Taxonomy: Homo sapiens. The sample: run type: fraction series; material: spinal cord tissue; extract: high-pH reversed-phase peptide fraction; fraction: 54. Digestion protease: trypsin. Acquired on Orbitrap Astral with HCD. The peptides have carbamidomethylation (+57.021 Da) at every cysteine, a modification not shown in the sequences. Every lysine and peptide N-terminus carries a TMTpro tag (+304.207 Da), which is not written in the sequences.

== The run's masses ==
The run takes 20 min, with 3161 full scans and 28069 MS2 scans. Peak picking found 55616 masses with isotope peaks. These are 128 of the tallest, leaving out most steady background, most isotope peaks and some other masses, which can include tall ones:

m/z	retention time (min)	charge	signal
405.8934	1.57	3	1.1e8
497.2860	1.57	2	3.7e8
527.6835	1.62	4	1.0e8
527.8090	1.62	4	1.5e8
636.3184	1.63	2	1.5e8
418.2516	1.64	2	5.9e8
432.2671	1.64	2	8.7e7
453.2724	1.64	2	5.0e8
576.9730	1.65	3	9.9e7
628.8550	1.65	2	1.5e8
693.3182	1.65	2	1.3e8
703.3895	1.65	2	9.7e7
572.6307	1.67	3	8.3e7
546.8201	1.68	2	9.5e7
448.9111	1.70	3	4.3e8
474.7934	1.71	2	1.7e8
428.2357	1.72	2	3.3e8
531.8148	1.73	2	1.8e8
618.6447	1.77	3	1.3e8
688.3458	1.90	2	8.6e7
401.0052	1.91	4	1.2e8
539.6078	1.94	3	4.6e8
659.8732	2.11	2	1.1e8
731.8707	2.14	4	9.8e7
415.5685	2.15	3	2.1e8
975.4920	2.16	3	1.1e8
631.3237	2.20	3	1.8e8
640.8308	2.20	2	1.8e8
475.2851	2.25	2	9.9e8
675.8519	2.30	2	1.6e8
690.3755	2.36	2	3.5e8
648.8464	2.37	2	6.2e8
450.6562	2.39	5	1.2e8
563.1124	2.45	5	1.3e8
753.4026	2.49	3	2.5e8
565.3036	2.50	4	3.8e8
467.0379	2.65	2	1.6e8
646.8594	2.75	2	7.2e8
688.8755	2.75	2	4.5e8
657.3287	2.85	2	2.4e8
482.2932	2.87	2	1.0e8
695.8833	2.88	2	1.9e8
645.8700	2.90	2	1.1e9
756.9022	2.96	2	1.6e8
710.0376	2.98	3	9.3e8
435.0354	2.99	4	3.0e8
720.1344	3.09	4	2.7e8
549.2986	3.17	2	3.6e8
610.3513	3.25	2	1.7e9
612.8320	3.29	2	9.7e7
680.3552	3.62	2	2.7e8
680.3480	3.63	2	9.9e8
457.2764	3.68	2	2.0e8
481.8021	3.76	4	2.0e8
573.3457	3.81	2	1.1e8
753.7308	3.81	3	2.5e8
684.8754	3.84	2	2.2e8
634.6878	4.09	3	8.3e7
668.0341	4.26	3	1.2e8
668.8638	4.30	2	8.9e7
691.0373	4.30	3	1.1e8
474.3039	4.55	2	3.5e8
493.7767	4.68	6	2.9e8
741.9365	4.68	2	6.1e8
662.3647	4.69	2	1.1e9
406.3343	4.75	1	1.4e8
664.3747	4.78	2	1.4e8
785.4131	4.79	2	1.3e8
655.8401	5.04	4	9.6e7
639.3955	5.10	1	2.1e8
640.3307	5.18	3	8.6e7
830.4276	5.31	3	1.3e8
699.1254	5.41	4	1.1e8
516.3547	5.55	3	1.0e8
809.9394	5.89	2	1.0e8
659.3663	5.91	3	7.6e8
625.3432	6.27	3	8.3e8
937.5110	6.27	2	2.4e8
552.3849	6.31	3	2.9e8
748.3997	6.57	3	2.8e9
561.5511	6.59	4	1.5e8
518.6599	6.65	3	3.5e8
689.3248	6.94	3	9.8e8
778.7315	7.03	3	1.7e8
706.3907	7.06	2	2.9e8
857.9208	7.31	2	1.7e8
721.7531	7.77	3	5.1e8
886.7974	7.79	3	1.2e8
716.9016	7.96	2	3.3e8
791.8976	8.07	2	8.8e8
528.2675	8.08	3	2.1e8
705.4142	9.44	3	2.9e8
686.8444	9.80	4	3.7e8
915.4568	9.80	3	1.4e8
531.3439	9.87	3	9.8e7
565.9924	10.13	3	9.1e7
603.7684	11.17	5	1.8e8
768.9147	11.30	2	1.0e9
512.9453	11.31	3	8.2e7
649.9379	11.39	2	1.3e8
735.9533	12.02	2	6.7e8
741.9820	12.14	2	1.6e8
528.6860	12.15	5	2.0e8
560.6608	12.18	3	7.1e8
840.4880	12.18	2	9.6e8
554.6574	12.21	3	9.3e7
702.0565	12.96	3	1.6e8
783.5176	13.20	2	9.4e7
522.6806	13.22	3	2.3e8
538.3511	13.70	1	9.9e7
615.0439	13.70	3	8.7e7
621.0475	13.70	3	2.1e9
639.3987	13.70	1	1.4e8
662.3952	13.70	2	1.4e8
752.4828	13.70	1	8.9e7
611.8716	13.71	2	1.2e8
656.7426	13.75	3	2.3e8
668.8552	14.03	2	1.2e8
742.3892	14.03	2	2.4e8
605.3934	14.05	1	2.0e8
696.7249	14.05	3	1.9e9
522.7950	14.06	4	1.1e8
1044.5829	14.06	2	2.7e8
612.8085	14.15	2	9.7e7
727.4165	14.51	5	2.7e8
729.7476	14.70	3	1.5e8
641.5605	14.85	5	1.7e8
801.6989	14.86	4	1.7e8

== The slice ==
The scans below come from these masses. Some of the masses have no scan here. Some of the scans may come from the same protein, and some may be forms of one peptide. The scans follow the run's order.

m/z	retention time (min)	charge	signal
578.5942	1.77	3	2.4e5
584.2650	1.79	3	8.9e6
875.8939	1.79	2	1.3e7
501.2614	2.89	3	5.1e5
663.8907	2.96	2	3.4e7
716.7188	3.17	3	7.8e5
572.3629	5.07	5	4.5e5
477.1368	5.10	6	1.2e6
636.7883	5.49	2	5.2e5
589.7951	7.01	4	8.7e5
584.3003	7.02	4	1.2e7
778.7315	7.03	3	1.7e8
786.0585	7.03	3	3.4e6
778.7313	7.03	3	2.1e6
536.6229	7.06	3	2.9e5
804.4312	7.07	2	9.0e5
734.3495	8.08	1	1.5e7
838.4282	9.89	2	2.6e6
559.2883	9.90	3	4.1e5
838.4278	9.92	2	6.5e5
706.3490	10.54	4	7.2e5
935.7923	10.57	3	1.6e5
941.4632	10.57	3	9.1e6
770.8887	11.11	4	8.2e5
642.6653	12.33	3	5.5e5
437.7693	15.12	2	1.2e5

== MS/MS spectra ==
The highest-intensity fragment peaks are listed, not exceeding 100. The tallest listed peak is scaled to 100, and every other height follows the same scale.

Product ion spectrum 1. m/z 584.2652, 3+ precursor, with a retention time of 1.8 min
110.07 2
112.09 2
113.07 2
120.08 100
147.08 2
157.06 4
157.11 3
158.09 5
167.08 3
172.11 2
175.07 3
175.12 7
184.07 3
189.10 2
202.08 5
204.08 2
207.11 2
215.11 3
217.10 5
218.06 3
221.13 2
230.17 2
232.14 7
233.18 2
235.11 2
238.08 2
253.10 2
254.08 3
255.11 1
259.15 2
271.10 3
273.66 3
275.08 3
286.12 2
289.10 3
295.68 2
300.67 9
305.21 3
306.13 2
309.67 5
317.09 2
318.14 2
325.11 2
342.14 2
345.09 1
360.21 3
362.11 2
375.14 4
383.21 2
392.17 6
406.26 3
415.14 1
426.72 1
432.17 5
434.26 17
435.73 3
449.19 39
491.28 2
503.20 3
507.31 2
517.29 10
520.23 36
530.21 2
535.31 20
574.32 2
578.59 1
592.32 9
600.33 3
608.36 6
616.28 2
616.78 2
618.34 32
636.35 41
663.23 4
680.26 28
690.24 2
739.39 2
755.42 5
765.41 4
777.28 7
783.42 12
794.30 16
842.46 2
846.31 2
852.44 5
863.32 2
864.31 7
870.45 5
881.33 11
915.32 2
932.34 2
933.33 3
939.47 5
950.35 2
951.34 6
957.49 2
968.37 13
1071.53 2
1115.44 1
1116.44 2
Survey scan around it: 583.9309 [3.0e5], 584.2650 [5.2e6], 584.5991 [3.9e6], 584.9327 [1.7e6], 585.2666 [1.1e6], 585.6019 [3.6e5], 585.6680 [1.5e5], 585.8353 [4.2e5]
Interpretation: ETTFSSNCAGCGR
Confidence: 99%
Protein: Actin-binding LIM protein 1 (ABLIM1, O14639)
Matched peaks:
- immonium R-NH3, 112.09
- immonium F, 120.08
- SS-CO internal, 147.08
- SS-H2O internal, 157.06
- y1-H2O, 157.11
- y1-NH3, 158.09
- SS internal, 175.07
- y1, 175.12
- SN-H2O internal, 184.07
- SN internal, 202.08
- FS-CO internal, 207.11
- y2-NH3, 215.11
- FS-H2O internal, 217.10
- GC internal, 218.06
- y2, 232.14
- FS internal, 235.11
- NC internal, 275.08
- CAG internal, 289.10
- tag ion, 305.21
- SNC internal, 362.11
- y3-NH3, 375.14
- y3, 392.17
- a1, 406.26
- y4-NH3, 432.17
- b1, 434.26
- y4, 449.19
- y5-NH3, 503.20
- a2, 507.31
- b2-H2O, 517.29
- y5, 520.23
- b2, 535.31
- p-NH3+++, 578.59
- a3, 608.36
- b3-H2O, 618.34
- b3, 636.35
- y6-NH3, 663.23
- y6, 680.26
- a4, 755.42
- b4-H2O, 765.41
- y7-NH3, 777.28
- b4, 783.42
- y7, 794.30
- a5, 842.46
- b5-H2O, 852.44
- y8-H2O, 863.32
- y8-NH3, 864.31
- b5, 870.45
- y8, 881.33
- b6-H2O, 939.47
- y9-H2O, 950.35
- y9-NH3, 951.34
- b6, 957.49
- y9, 968.37
- b7, 1071.53
- y10, 1115.44
- y10 13C, 1116.44

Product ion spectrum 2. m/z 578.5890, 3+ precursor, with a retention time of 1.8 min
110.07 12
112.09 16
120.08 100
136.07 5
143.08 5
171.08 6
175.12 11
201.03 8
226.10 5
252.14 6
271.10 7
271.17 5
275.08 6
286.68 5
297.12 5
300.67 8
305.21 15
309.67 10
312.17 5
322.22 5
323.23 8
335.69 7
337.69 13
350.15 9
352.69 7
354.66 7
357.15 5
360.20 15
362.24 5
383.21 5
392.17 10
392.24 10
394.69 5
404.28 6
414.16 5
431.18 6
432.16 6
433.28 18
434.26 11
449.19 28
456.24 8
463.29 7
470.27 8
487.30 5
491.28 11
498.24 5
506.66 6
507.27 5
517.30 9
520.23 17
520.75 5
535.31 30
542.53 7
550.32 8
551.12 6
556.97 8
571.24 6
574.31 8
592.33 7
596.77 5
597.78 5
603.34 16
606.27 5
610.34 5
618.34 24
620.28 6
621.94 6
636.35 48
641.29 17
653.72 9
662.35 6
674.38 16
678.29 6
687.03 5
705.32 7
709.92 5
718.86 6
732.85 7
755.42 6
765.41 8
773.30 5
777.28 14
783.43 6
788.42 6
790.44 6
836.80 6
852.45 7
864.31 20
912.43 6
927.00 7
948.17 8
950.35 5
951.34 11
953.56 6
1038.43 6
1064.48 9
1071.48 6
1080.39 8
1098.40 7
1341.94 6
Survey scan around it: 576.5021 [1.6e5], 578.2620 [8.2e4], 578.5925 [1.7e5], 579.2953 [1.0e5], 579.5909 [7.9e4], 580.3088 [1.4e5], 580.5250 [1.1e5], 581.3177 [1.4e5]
Compared with scan 1, this peptide measures about 17.03 Da lighter. Shared peaks include that scan's b1, b2, b3, b4, y1, y3, y4 and y5. Moved by the same mass: that scan's y7 to 777.28, y8 to 864.31, y9 to 951.34, y10 to 1098.40.
Interpretation: ETTFSSN(-17.03)CAGCGR
Confidence: 75%
Runners-up: another sequence or form (25%)
Protein: Actin-binding LIM protein 1 (ABLIM1, O14639), if the peptide is right
Matched peaks:
- immonium R-NH3, 112.09
- immonium F, 120.08
- y1, 175.12
- GCG internal, 275.08
- tag ion, 305.21
- y3, 392.17
- y4-H2O, 431.18
- y4-NH3, 432.16
- b1, 434.26
- y4, 449.19
- b2-H2O, 517.30
- y5, 520.23
- b2, 535.31
- b3-H2O, 618.34
- b3, 636.35
- a4, 755.42
- b4-H2O, 765.41
- y7, 777.28
- b4, 783.43
- b5-H2O, 852.45
- y8, 864.31
- y9, 951.34
- y10-H2O, 1080.39
- y10, 1098.40

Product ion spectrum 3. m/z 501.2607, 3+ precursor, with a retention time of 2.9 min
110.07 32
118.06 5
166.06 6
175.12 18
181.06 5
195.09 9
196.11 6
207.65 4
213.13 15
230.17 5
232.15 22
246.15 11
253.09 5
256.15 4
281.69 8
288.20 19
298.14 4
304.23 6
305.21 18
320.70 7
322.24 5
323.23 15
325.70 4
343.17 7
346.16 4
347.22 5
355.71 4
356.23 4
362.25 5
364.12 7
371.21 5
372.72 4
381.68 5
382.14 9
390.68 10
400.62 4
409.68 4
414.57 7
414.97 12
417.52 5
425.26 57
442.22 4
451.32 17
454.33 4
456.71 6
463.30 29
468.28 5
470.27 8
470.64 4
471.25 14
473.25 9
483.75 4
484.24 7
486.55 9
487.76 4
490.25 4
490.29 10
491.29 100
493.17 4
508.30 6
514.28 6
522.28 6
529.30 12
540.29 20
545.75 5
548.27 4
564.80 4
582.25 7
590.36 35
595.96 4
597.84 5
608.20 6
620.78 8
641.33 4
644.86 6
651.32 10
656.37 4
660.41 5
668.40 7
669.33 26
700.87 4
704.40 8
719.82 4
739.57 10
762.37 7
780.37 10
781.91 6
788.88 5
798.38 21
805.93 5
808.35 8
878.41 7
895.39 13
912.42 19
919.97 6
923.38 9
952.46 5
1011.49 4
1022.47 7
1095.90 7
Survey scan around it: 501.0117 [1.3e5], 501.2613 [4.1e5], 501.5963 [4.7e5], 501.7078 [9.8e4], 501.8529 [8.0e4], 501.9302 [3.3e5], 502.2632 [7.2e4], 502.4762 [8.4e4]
Interpretation: WVNEEDHLR
Confidence: 99%
Protein: Creatine kinase B-type (CKB, P12277) (or a close relative)
Matched peaks:
- immonium H, 110.07
- y1, 175.12
- y3++, 213.13
- DH internal, 253.09
- y2, 288.20
- tag ion, 305.21
- EDH-H2O internal, 364.12
- EDH internal, 382.14
- y6-H2O++, 390.68
- y3, 425.26
- y7++, 456.71
- a1, 463.30
- b1, 491.29
- y4-H2O, 522.28
- y4, 540.29
- b2, 590.36
- y5-H2O, 651.32
- y5, 669.33
- b3, 704.40
- y6-H2O, 780.37
- y6, 798.38
- y7-NH3, 895.39
- y7, 912.42
- y8, 1011.49

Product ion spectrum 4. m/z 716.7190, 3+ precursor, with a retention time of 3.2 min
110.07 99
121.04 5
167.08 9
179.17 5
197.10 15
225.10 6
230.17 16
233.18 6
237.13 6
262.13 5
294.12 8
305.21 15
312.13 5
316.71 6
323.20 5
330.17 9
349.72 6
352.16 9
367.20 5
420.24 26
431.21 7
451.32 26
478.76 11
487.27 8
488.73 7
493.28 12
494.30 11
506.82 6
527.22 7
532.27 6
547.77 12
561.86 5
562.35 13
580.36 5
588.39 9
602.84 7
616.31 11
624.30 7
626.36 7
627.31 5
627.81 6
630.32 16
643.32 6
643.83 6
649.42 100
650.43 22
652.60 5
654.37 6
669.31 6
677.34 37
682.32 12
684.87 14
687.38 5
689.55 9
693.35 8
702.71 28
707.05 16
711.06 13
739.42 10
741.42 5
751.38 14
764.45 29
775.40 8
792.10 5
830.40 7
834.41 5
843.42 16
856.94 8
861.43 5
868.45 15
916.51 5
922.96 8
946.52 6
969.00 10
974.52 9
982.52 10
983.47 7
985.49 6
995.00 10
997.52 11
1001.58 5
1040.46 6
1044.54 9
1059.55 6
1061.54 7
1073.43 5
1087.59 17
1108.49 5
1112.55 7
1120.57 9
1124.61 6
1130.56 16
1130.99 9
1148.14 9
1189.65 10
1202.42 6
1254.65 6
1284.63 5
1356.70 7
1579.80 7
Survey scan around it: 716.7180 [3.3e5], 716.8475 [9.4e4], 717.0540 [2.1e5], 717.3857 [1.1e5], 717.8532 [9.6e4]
Interpretation: DQEPSLSSHVDPTK
Confidence: 99%
Protein: Tight junction protein 1 (TJP1, Q07157)
Matched peaks:
- immonium H, 110.07
- tag ion, 305.21
- HVD internal, 352.16
- b1, 420.24
- y1, 451.32
- b9++, 643.32
- y3, 649.42
- b3, 677.34
- p-NH3+++, 711.06
- y4, 764.45
- b5-H2O, 843.42
- b5, 861.43
- a6, 946.52
- b6, 974.52
- b7-NH3, 1044.54
- b7, 1061.54
- y7, 1087.59
- b8-H2O, 1130.56

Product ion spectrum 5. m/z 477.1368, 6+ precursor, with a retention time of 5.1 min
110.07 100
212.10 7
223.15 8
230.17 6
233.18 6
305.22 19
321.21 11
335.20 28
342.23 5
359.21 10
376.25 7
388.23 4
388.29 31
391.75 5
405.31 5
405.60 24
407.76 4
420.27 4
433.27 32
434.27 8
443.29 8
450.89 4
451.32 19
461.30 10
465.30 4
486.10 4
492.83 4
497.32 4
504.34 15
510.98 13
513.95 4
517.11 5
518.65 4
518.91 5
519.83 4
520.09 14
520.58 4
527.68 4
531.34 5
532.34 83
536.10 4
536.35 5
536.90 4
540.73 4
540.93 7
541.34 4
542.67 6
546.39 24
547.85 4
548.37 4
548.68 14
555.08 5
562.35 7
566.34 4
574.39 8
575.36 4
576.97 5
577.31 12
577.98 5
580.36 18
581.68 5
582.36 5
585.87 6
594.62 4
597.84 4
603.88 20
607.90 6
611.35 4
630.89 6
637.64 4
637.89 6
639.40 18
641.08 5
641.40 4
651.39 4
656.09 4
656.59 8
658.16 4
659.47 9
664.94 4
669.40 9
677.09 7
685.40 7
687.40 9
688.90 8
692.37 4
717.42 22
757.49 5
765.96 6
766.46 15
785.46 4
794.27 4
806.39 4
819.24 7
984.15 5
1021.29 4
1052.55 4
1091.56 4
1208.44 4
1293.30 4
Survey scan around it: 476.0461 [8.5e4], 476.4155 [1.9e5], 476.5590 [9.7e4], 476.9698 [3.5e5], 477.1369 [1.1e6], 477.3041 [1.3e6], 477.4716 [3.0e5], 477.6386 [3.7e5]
Interpretation: AGVHIKLPNLGKHEK
Confidence: 99%
Protein: Creatine kinase B-type (CKB, P12277)
Matched peaks:
- immonium H, 110.07
- PN internal, 212.10
- tag ion, 305.22
- b4++, 335.20
- y3++, 359.21
- b1, 376.25
- b5++, 391.75
- b6+++, 405.60
- b2, 433.27
- b7+++, 443.29
- y1, 451.32
- a3, 504.34
- y8+++, 510.98
- b3, 532.34
- IK internal, 546.39
- y9+++, 548.68
- y2-H2O, 562.35
- y4++, 575.36
- y2, 580.36
- y5++, 603.88
- b6++, 607.90
- a4, 641.40
- b4-H2O, 651.39
- IKL internal, 659.47
- b4, 669.40
- y3, 717.42
- y8++, 765.96

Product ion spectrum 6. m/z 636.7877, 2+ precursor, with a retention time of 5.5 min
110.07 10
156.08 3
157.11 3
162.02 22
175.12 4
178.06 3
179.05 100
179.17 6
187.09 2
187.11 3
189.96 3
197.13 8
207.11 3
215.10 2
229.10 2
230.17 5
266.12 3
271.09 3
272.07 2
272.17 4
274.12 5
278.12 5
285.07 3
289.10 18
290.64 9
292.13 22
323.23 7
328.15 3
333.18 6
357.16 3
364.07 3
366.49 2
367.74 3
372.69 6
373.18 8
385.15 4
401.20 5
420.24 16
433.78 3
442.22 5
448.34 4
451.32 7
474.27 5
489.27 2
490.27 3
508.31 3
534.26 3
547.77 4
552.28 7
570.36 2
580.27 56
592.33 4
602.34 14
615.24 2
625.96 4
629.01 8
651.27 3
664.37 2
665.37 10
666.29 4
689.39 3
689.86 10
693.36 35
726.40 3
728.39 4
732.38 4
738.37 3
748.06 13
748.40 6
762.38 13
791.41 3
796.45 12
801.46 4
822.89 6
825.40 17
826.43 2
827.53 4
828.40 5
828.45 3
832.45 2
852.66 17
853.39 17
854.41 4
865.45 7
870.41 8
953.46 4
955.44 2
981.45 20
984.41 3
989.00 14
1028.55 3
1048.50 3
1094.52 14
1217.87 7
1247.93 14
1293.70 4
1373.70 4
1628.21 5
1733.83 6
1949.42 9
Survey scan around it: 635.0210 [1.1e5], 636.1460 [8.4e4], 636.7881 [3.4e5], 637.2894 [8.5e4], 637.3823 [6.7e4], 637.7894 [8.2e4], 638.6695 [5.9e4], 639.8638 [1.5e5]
Interpretation: DCLCQLC
Confidence: 98%
Protein: Actin-binding LIM protein 1 (ABLIM1, O14639)
Matched peaks:
- y1, 179.05
- y2-H2O, 274.12
- y2, 292.13
- b1, 420.24
- a2, 552.28
- b2, 580.27
- a3, 665.37
- b3, 693.36
- b4, 853.39
- b5, 981.45
- b6, 1094.52

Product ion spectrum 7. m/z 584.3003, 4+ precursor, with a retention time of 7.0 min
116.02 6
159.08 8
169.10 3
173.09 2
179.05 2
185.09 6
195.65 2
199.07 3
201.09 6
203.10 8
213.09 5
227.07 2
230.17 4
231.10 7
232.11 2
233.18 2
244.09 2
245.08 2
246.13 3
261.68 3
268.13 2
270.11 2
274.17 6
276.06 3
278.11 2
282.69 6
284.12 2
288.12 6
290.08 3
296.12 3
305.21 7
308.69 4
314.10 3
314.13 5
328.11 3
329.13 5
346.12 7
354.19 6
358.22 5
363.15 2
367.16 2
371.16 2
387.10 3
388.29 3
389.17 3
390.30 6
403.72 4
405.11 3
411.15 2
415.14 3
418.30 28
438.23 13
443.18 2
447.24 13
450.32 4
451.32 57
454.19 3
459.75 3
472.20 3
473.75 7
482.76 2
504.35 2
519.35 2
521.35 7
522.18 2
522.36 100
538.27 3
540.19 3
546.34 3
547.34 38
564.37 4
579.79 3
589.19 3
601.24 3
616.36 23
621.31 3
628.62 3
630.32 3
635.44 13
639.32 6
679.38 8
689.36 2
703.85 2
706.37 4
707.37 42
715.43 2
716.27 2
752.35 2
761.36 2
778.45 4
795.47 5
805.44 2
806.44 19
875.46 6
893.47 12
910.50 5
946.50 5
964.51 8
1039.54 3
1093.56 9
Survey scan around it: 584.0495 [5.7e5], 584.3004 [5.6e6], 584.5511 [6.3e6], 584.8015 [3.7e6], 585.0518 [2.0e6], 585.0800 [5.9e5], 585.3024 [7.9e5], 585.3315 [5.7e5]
Interpretation: IECVSAETTEDCIAK
Confidence: 99%
Protein: Serotransferrin (TF, P02787)
Matched peaks:
- SA internal, 159.08
- AE-CO internal, 173.09
- TT-H2O internal, 185.09
- AE internal, 201.09
- TT internal, 203.10
- ET-H2O internal, 213.09
- ED-H2O internal, 227.07
- ET internal, 231.10
- ED internal, 245.08
- y2++, 261.68
- SAE-H2O internal, 270.11
- DC internal, 276.06
- SAE internal, 288.12
- EC internal, 290.08
- tag ion, 305.21
- TED-H2O internal, 328.11
- TED internal, 346.12
- EDC-H2O internal, 387.10
- SAET internal, 389.17
- a1, 390.30
- EDC internal, 405.11
- b1, 418.30
- y5-NH3++, 447.24
- y1, 451.32
- y2-H2O, 504.35
- a2, 519.35
- y2, 522.36
- b2, 547.34
- p-H2O++++, 579.79
- y3, 635.44
- a3, 679.38
- b3-H2O, 689.36
- b3, 707.37
- y4-NH3, 778.45
- y4, 795.47
- b4, 806.44
- b5-H2O, 875.46
- b5, 893.47
- y5, 910.50
- b6-H2O, 946.50
- b6, 964.51
- y6, 1039.54
- b7, 1093.56

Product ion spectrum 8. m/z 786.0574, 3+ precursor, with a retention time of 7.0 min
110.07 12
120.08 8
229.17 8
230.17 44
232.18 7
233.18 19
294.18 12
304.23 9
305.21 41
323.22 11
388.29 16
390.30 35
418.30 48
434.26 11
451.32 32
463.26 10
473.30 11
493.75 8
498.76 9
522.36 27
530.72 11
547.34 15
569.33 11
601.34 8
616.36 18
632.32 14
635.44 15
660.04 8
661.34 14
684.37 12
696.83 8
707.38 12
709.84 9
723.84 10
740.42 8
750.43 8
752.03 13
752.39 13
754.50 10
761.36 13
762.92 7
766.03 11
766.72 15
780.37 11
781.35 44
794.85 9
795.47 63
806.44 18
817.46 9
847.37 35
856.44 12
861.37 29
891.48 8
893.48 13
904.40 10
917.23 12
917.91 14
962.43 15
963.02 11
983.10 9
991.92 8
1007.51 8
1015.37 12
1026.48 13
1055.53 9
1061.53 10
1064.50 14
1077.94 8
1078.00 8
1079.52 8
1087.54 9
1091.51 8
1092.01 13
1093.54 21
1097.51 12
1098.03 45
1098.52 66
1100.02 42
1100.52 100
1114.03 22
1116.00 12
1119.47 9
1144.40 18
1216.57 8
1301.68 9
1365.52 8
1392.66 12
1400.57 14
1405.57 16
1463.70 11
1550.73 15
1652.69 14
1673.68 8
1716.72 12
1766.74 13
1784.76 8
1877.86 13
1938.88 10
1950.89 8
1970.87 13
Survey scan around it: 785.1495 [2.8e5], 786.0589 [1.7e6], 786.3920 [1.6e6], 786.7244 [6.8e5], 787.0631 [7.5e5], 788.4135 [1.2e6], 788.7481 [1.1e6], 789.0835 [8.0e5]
Relative to scan 7, this peptide measures about 21.98 Da heavier. Recurring here: scan 7's b3, b4, b5, b7, y1, y2, y3 and y4. Moved by the same mass: that scan's y6 to 1061.53.
Interpretation: IECVSAETTEDCIAK plus a sodium ion in place of a proton (+21.982 Da), site not determined
Confidence: 90%
Protein: Serotransferrin (TF, P02787)
Matched peaks:
- tag ion, 305.21
- a1, 390.30
- b1, 418.30
- y1, 451.32
- y2, 522.36
- b2, 547.34
- y8++, 632.32
- y3, 635.44
- y9++, 696.83
- b3, 707.38
- y10-NH3++, 723.84
- p-NH3+++, 780.37
- y4, 795.47
- b4, 806.44
- b5, 893.48
- y6, 1061.53
- b7, 1093.54
- y9, 1392.66
- y10, 1463.70
- y11, 1550.73
- y14, 1938.88

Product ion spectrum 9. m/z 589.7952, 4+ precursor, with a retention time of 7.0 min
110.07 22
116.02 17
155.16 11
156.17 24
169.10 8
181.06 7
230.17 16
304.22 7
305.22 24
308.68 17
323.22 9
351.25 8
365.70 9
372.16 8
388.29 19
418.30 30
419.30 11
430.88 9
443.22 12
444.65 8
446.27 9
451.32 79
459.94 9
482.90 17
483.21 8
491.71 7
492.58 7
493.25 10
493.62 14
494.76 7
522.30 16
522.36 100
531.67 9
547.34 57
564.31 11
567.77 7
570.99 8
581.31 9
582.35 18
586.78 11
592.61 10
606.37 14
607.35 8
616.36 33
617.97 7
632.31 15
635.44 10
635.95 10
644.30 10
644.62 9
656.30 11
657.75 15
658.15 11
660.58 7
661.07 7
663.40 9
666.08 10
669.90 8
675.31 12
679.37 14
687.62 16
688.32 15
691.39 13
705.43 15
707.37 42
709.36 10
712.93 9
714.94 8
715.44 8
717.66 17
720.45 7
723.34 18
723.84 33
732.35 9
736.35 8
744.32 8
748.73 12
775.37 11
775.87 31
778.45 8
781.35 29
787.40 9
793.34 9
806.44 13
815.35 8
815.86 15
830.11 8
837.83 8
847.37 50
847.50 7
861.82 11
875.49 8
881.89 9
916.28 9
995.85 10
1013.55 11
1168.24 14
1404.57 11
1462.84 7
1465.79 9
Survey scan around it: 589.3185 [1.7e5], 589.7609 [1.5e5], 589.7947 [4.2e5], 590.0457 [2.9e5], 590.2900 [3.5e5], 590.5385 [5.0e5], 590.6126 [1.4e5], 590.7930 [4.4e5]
The same neutral mass as scan 8, in a different charge state and at about the same time. The peaks in common include scan 8's b1, b2, b3, b4, y1, y2, y3 and y8++.
Interpretation: IECVSAETTEDCIAK with a sodium ion in place of a proton (+21.982 Da) (unlocalised)
Confidence: 90%
Protein: Serotransferrin (TF, P02787)
Matched peaks:
- tag ion, 305.22
- b1, 418.30
- y1, 451.32
- y2, 522.36
- b2, 547.34
- y8++, 632.31
- y3, 635.44
- a3, 679.37
- y9-NH3++, 688.32
- b3, 707.37
- y10-H2O++, 723.34
- y10-NH3++, 723.84
- y10++, 732.35
- y11++, 775.87
- y4-NH3, 778.45
- b4, 806.44

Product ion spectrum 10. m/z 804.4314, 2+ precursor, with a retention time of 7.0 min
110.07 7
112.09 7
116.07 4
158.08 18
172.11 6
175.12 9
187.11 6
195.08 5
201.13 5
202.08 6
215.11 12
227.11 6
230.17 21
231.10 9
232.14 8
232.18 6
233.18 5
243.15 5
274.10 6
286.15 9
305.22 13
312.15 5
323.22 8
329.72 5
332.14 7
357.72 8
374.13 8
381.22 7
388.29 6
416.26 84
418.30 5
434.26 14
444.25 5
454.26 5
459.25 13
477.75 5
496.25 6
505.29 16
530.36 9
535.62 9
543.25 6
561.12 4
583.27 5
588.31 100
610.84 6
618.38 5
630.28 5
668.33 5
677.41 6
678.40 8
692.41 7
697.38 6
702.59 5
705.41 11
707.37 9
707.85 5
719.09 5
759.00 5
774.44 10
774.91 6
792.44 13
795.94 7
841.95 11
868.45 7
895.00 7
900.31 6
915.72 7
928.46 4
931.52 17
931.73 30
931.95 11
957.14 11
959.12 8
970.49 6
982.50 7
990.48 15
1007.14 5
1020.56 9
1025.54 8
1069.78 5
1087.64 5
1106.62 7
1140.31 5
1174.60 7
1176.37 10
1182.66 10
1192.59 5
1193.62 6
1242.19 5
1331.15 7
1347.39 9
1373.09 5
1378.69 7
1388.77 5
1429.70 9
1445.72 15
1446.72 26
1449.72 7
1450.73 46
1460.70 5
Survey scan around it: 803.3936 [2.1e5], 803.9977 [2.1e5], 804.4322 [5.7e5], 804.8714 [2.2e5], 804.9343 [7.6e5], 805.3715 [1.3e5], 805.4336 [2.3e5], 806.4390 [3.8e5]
Interpretation: EALSSLDGDLAGR
Confidence: 99%
Protein: Creatine kinase B-type (CKB, P12277)
Matched peaks:
- immonium R-NH3, 112.09
- y1, 175.12
- y2-NH3, 215.11
- y2, 232.14
- y3-NH3, 286.15
- y4, 416.26
- b1, 434.26
- b2, 505.29
- y6, 588.31
- b3, 618.38
- b4, 705.41
- b5-H2O, 774.44
- b5, 792.44
- y10, 990.48
- b7, 1020.56
- y12, 1174.60
- b9, 1192.59

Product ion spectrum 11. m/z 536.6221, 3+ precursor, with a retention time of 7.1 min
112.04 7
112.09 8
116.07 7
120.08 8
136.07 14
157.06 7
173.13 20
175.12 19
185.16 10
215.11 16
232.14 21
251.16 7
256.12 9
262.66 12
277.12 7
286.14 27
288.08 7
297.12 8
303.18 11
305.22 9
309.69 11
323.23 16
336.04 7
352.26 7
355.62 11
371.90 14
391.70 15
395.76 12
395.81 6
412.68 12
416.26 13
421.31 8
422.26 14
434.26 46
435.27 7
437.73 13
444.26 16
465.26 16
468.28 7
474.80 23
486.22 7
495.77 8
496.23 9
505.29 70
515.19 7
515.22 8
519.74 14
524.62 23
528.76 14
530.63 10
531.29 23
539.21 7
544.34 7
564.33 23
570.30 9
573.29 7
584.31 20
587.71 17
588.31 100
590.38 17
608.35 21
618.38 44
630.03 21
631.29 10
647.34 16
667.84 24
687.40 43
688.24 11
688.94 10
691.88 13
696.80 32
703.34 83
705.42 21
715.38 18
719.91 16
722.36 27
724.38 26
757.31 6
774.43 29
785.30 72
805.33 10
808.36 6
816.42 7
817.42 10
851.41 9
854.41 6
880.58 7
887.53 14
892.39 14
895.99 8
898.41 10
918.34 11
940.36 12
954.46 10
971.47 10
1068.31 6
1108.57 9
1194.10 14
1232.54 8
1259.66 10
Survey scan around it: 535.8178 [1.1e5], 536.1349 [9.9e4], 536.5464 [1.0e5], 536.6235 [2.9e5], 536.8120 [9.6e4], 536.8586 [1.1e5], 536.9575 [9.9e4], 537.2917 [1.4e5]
The same neutral mass as scan 10, at another charge and at about the same time. The peaks in common include that scan's b1, b2, b3, b4, y1, y2, y4 and y6.
Interpretation: EALSSLDGDLAGR
Confidence: 99%
Protein: Creatine kinase B-type (CKB, P12277)
Matched peaks:
- immonium R-NH3, 112.09
- y1, 175.12
- y2-NH3, 215.11
- y2, 232.14
- y6-NH3++, 286.14
- DGD internal, 288.08
- y3, 303.18
- tag ion, 305.22
- y4, 416.26
- b1, 434.26
- b2, 505.29
- p-H2O+++, 530.63
- y5, 531.29
- y6-H2O, 570.30
- y6, 588.31
- a3, 590.38
- b3, 618.38
- b4-H2O, 687.40
- y7, 703.34
- b4, 705.42
- b5-H2O, 774.43
- y8, 816.42

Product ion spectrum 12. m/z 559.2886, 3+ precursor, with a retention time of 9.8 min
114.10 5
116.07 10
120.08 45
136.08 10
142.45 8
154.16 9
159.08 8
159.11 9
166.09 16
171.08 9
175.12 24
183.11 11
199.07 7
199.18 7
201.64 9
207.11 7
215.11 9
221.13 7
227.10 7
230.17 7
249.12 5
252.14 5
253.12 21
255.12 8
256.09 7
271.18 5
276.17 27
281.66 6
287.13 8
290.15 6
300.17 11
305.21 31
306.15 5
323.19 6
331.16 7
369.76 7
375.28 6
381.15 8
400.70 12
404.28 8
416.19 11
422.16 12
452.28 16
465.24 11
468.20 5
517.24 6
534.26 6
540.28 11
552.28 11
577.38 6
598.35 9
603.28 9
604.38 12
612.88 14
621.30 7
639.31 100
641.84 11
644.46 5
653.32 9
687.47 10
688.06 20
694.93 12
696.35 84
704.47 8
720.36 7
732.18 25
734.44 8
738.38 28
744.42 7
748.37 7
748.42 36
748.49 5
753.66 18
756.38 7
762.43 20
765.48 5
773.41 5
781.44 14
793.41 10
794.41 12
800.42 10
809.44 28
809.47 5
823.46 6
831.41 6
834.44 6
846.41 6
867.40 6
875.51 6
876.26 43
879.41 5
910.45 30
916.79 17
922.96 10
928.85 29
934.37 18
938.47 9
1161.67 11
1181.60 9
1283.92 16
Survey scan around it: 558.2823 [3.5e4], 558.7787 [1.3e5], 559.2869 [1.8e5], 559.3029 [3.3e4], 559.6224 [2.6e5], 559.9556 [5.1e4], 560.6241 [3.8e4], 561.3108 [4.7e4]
Interpretation: FEDLEVSTFER
Confidence: 99%
Protein: 3-ketodihydrosphingosine reductase (KDSR, Q06136)
Matched peaks:
- immonium F, 120.08
- y1, 175.12
- y2-NH3, 287.13
- tag ion, 305.21
- b1, 452.28
- y4-H2O, 534.26
- y4, 552.28
- y5-H2O, 621.30
- y5, 639.31
- b3, 696.35
- y6-H2O, 720.36
- y6, 738.38
- a4, 781.44
- b4, 809.44
- b5, 938.47

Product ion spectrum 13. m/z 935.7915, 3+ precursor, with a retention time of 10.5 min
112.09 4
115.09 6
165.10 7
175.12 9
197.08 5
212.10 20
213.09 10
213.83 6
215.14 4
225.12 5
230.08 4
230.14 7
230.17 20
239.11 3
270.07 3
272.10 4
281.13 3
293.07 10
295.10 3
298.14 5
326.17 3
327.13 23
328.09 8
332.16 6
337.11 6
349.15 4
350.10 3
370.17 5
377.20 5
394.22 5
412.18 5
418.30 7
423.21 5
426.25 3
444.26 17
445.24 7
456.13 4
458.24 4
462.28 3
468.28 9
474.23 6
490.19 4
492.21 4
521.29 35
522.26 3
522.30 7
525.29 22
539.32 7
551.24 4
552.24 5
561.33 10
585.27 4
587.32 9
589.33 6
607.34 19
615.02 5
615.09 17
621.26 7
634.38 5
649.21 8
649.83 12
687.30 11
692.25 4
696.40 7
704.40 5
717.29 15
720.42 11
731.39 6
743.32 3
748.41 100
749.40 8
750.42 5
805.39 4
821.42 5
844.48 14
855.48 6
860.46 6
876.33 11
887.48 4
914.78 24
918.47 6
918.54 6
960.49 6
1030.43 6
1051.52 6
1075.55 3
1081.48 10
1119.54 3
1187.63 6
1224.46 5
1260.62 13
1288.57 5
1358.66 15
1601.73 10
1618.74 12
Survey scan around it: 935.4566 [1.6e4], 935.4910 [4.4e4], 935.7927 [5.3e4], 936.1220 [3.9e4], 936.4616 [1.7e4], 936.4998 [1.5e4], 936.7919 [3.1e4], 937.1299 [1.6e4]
Interpretation: TDLNPDNLQGGDDLDPN(-17.03)YVLSSR
Confidence: 30%
Runners-up: TDLNPDNLQ(-17.03)GGDDLDPNYVLSSR (5%); another sequence or form (65%)
These differ only in where the modification sits.
Protein: Creatine kinase B-type (CKB, P12277), if the peptide is right
Matched peaks (best match):
- immonium R-NH3, 112.09
- y1, 175.12
- GGD internal, 230.08
- LDP internal, 326.17
- NPD internal, 327.13
- y3-NH3, 332.16
- y4-H2O, 444.26
- y4-NH3, 445.24
- b2, 521.29
- y5, 561.33
- b3, 634.38
- a4, 720.42
- b4-NH3, 731.39
- b4, 748.41
- y7, 821.42
- y8, 918.47
- b6, 960.49
- b8, 1187.63
- y15-NH3, 1601.73
- y15, 1618.74

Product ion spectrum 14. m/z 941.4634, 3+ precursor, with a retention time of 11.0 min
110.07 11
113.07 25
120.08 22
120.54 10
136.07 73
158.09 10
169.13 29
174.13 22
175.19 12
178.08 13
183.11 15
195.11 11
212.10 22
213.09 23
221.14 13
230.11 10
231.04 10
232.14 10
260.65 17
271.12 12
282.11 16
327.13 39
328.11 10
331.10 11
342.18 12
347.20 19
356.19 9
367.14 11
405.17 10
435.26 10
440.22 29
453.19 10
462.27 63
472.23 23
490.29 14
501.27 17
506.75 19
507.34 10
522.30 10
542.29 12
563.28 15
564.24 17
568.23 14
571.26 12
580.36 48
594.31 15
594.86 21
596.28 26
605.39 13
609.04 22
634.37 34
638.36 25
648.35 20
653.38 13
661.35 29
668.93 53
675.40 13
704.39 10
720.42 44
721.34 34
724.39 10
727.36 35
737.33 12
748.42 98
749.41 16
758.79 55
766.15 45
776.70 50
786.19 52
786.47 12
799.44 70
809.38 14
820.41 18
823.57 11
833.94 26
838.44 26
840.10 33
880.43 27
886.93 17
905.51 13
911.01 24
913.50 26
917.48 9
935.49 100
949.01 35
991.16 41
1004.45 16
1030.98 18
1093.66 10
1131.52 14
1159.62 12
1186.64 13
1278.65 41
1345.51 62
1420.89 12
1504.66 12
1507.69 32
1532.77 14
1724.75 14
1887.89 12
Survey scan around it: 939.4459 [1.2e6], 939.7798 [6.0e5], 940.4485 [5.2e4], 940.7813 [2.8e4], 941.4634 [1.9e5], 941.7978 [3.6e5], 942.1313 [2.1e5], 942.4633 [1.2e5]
Interpretation: TDLNPDNLQGGDDLDPNYVLSSR
Confidence: 90%
Protein: Creatine kinase B-type (CKB, P12277)
Matched peaks:
- immonium Y, 136.07
- y1-NH3, 158.09
- NPD internal, 327.13
- NLQ internal, 356.19
- y4, 462.27
- b3, 634.37
- a4, 720.42
- y6, 724.39
- b4, 748.42
- y15-H2O++, 809.38
- y7, 838.44
- y8-H2O, 917.48
- y8, 935.49
- y11, 1278.65
- y14, 1507.69
- b15, 1887.89

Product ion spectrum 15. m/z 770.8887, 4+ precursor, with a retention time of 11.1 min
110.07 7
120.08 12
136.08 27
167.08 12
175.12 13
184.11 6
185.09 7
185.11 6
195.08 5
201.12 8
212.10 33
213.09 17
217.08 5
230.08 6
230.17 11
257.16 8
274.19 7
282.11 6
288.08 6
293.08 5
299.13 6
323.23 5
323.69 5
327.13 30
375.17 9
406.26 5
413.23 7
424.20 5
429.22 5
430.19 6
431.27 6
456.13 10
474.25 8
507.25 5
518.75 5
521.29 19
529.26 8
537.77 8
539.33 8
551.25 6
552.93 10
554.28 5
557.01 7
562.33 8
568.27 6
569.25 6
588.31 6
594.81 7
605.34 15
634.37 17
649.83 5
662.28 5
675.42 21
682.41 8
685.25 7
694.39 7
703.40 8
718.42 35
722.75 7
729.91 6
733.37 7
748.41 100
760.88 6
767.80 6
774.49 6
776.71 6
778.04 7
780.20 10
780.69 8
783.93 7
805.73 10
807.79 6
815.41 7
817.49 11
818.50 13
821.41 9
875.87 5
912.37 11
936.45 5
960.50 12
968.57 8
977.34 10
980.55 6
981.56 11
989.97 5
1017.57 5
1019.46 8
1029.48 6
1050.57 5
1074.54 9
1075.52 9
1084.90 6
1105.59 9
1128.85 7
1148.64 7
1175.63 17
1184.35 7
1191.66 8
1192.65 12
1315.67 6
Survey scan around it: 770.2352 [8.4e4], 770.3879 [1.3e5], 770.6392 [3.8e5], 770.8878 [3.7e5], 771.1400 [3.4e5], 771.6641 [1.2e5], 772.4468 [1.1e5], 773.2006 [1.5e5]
Interpretation: TDLNPDNLQGGDDLDPN(+0.98)YVLSSRVR with an M+2 precursor
Confidence: 65%
Runners-up: TDLNPDNLQ(+0.98)GGDDLDPNYVLSSRVR with an M+2 precursor (10%); TDLNPDN(+0.98)LQGGDDLDPNYVLSSRVR with an M+2 precursor (5%); another sequence or form (20%)
Protein: Creatine kinase B-type (CKB, P12277), if the peptide is right
Matched peaks (best match):
- immonium Y, 136.08
- y1, 175.12
- GGD internal, 230.08
- y2-NH3, 257.16
- y2, 274.19
- GDD internal, 288.08
- NPD internal, 327.13
- b1, 406.26
- b2, 521.29
- PDNLQ internal, 568.27
- b3, 634.37
- b4, 748.41
- b6, 960.50
- b7, 1074.54
- y10, 1191.66
- b9, 1315.67

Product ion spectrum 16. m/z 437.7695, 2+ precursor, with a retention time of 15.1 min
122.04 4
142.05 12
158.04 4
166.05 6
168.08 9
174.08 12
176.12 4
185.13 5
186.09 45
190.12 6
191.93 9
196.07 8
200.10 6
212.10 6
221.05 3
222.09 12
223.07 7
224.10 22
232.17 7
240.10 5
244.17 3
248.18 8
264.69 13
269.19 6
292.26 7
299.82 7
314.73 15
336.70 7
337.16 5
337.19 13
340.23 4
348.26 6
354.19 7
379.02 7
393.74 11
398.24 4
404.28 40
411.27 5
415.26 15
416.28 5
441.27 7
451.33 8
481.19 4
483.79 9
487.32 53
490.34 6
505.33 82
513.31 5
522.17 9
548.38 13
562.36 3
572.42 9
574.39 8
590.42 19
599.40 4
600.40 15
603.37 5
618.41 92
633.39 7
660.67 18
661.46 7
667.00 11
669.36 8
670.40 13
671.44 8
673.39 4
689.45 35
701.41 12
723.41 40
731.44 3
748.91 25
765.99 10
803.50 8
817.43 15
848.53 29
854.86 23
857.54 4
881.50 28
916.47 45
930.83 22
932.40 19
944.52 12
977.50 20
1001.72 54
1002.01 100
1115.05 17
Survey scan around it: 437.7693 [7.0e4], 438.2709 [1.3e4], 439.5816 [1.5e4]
Interpretation: unknown

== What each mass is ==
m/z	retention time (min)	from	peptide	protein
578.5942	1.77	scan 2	ETTFSSN(-17.03)CAGCGR (uncertain)	ABLIM1, if the peptide is right
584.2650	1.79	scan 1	ETTFSSNCAGCGR	ABLIM1
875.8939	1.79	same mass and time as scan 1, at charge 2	ETTFSSNCAGCGR	ABLIM1
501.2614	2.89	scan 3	WVNEEDHLR	CKB (or a close relative)
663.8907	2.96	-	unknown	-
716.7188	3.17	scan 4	DQEPSLSSHVDPTK	TJP1
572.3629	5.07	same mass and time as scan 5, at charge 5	AGVHIKLPNLGKHEK	CKB
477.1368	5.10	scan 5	AGVHIKLPNLGKHEK	CKB
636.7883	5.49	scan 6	DCLCQLC	ABLIM1
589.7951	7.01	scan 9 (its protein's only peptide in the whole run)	IECVSAETTEDCIAK with a sodium ion in place of a proton (+21.982 Da) (unlocalised)	TF (rests on one peptide)
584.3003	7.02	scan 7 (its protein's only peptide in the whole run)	IECVSAETTEDCIAK	TF (rests on one peptide)
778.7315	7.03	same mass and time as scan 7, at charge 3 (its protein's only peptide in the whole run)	IECVSAETTEDCIAK	TF (rests on one peptide)
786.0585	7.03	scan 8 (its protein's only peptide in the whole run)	IECVSAETTEDCIAK + a sodium ion in place of a proton (+21.982 Da) (site open)	TF (rests on one peptide)
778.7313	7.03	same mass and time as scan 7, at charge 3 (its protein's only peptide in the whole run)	IECVSAETTEDCIAK	TF (rests on one peptide)
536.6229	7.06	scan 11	EALSSLDGDLAGR	CKB
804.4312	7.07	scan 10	EALSSLDGDLAGR	CKB
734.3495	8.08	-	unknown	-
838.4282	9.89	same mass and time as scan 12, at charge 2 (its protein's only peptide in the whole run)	FEDLEVSTFER	KDSR (rests on one peptide)
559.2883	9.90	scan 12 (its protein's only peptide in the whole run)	FEDLEVSTFER	KDSR (rests on one peptide)
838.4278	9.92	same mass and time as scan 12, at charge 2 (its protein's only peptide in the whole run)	FEDLEVSTFER	KDSR (rests on one peptide)
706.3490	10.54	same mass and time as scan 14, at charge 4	TDLNPDNLQGGDDLDPNYVLSSR	CKB
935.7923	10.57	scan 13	TDLNPDNLQGGDDLDPN(-17.03)YVLSSR (only a guess)	CKB, if the peptide is right
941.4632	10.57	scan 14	TDLNPDNLQGGDDLDPNYVLSSR	CKB
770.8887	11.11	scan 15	TDLNPDNLQGGDDLDPN(+0.98)YVLSSRVR with an M+2 precursor (uncertain)	CKB, if the peptide is right
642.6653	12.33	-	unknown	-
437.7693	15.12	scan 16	unknown	-

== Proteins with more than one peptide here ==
- Scans 1 and 6: 2 peptides of Actin-binding LIM protein 1 (ABLIM1, O14639). These scans cover residues 203-209 and 219-231 of its 778 residues. Scan 2 may belong here too.
- Scans 3, 5, 10, 11 and 14: 4 peptides of Creatine kinase B-type (CKB, P12277). These scans cover residues 108-130, 160-172, 228-236 and 293-307 of its 381 residues. 1 of the peptides could also come from a close relative. Scans 13 and 15 may belong here too.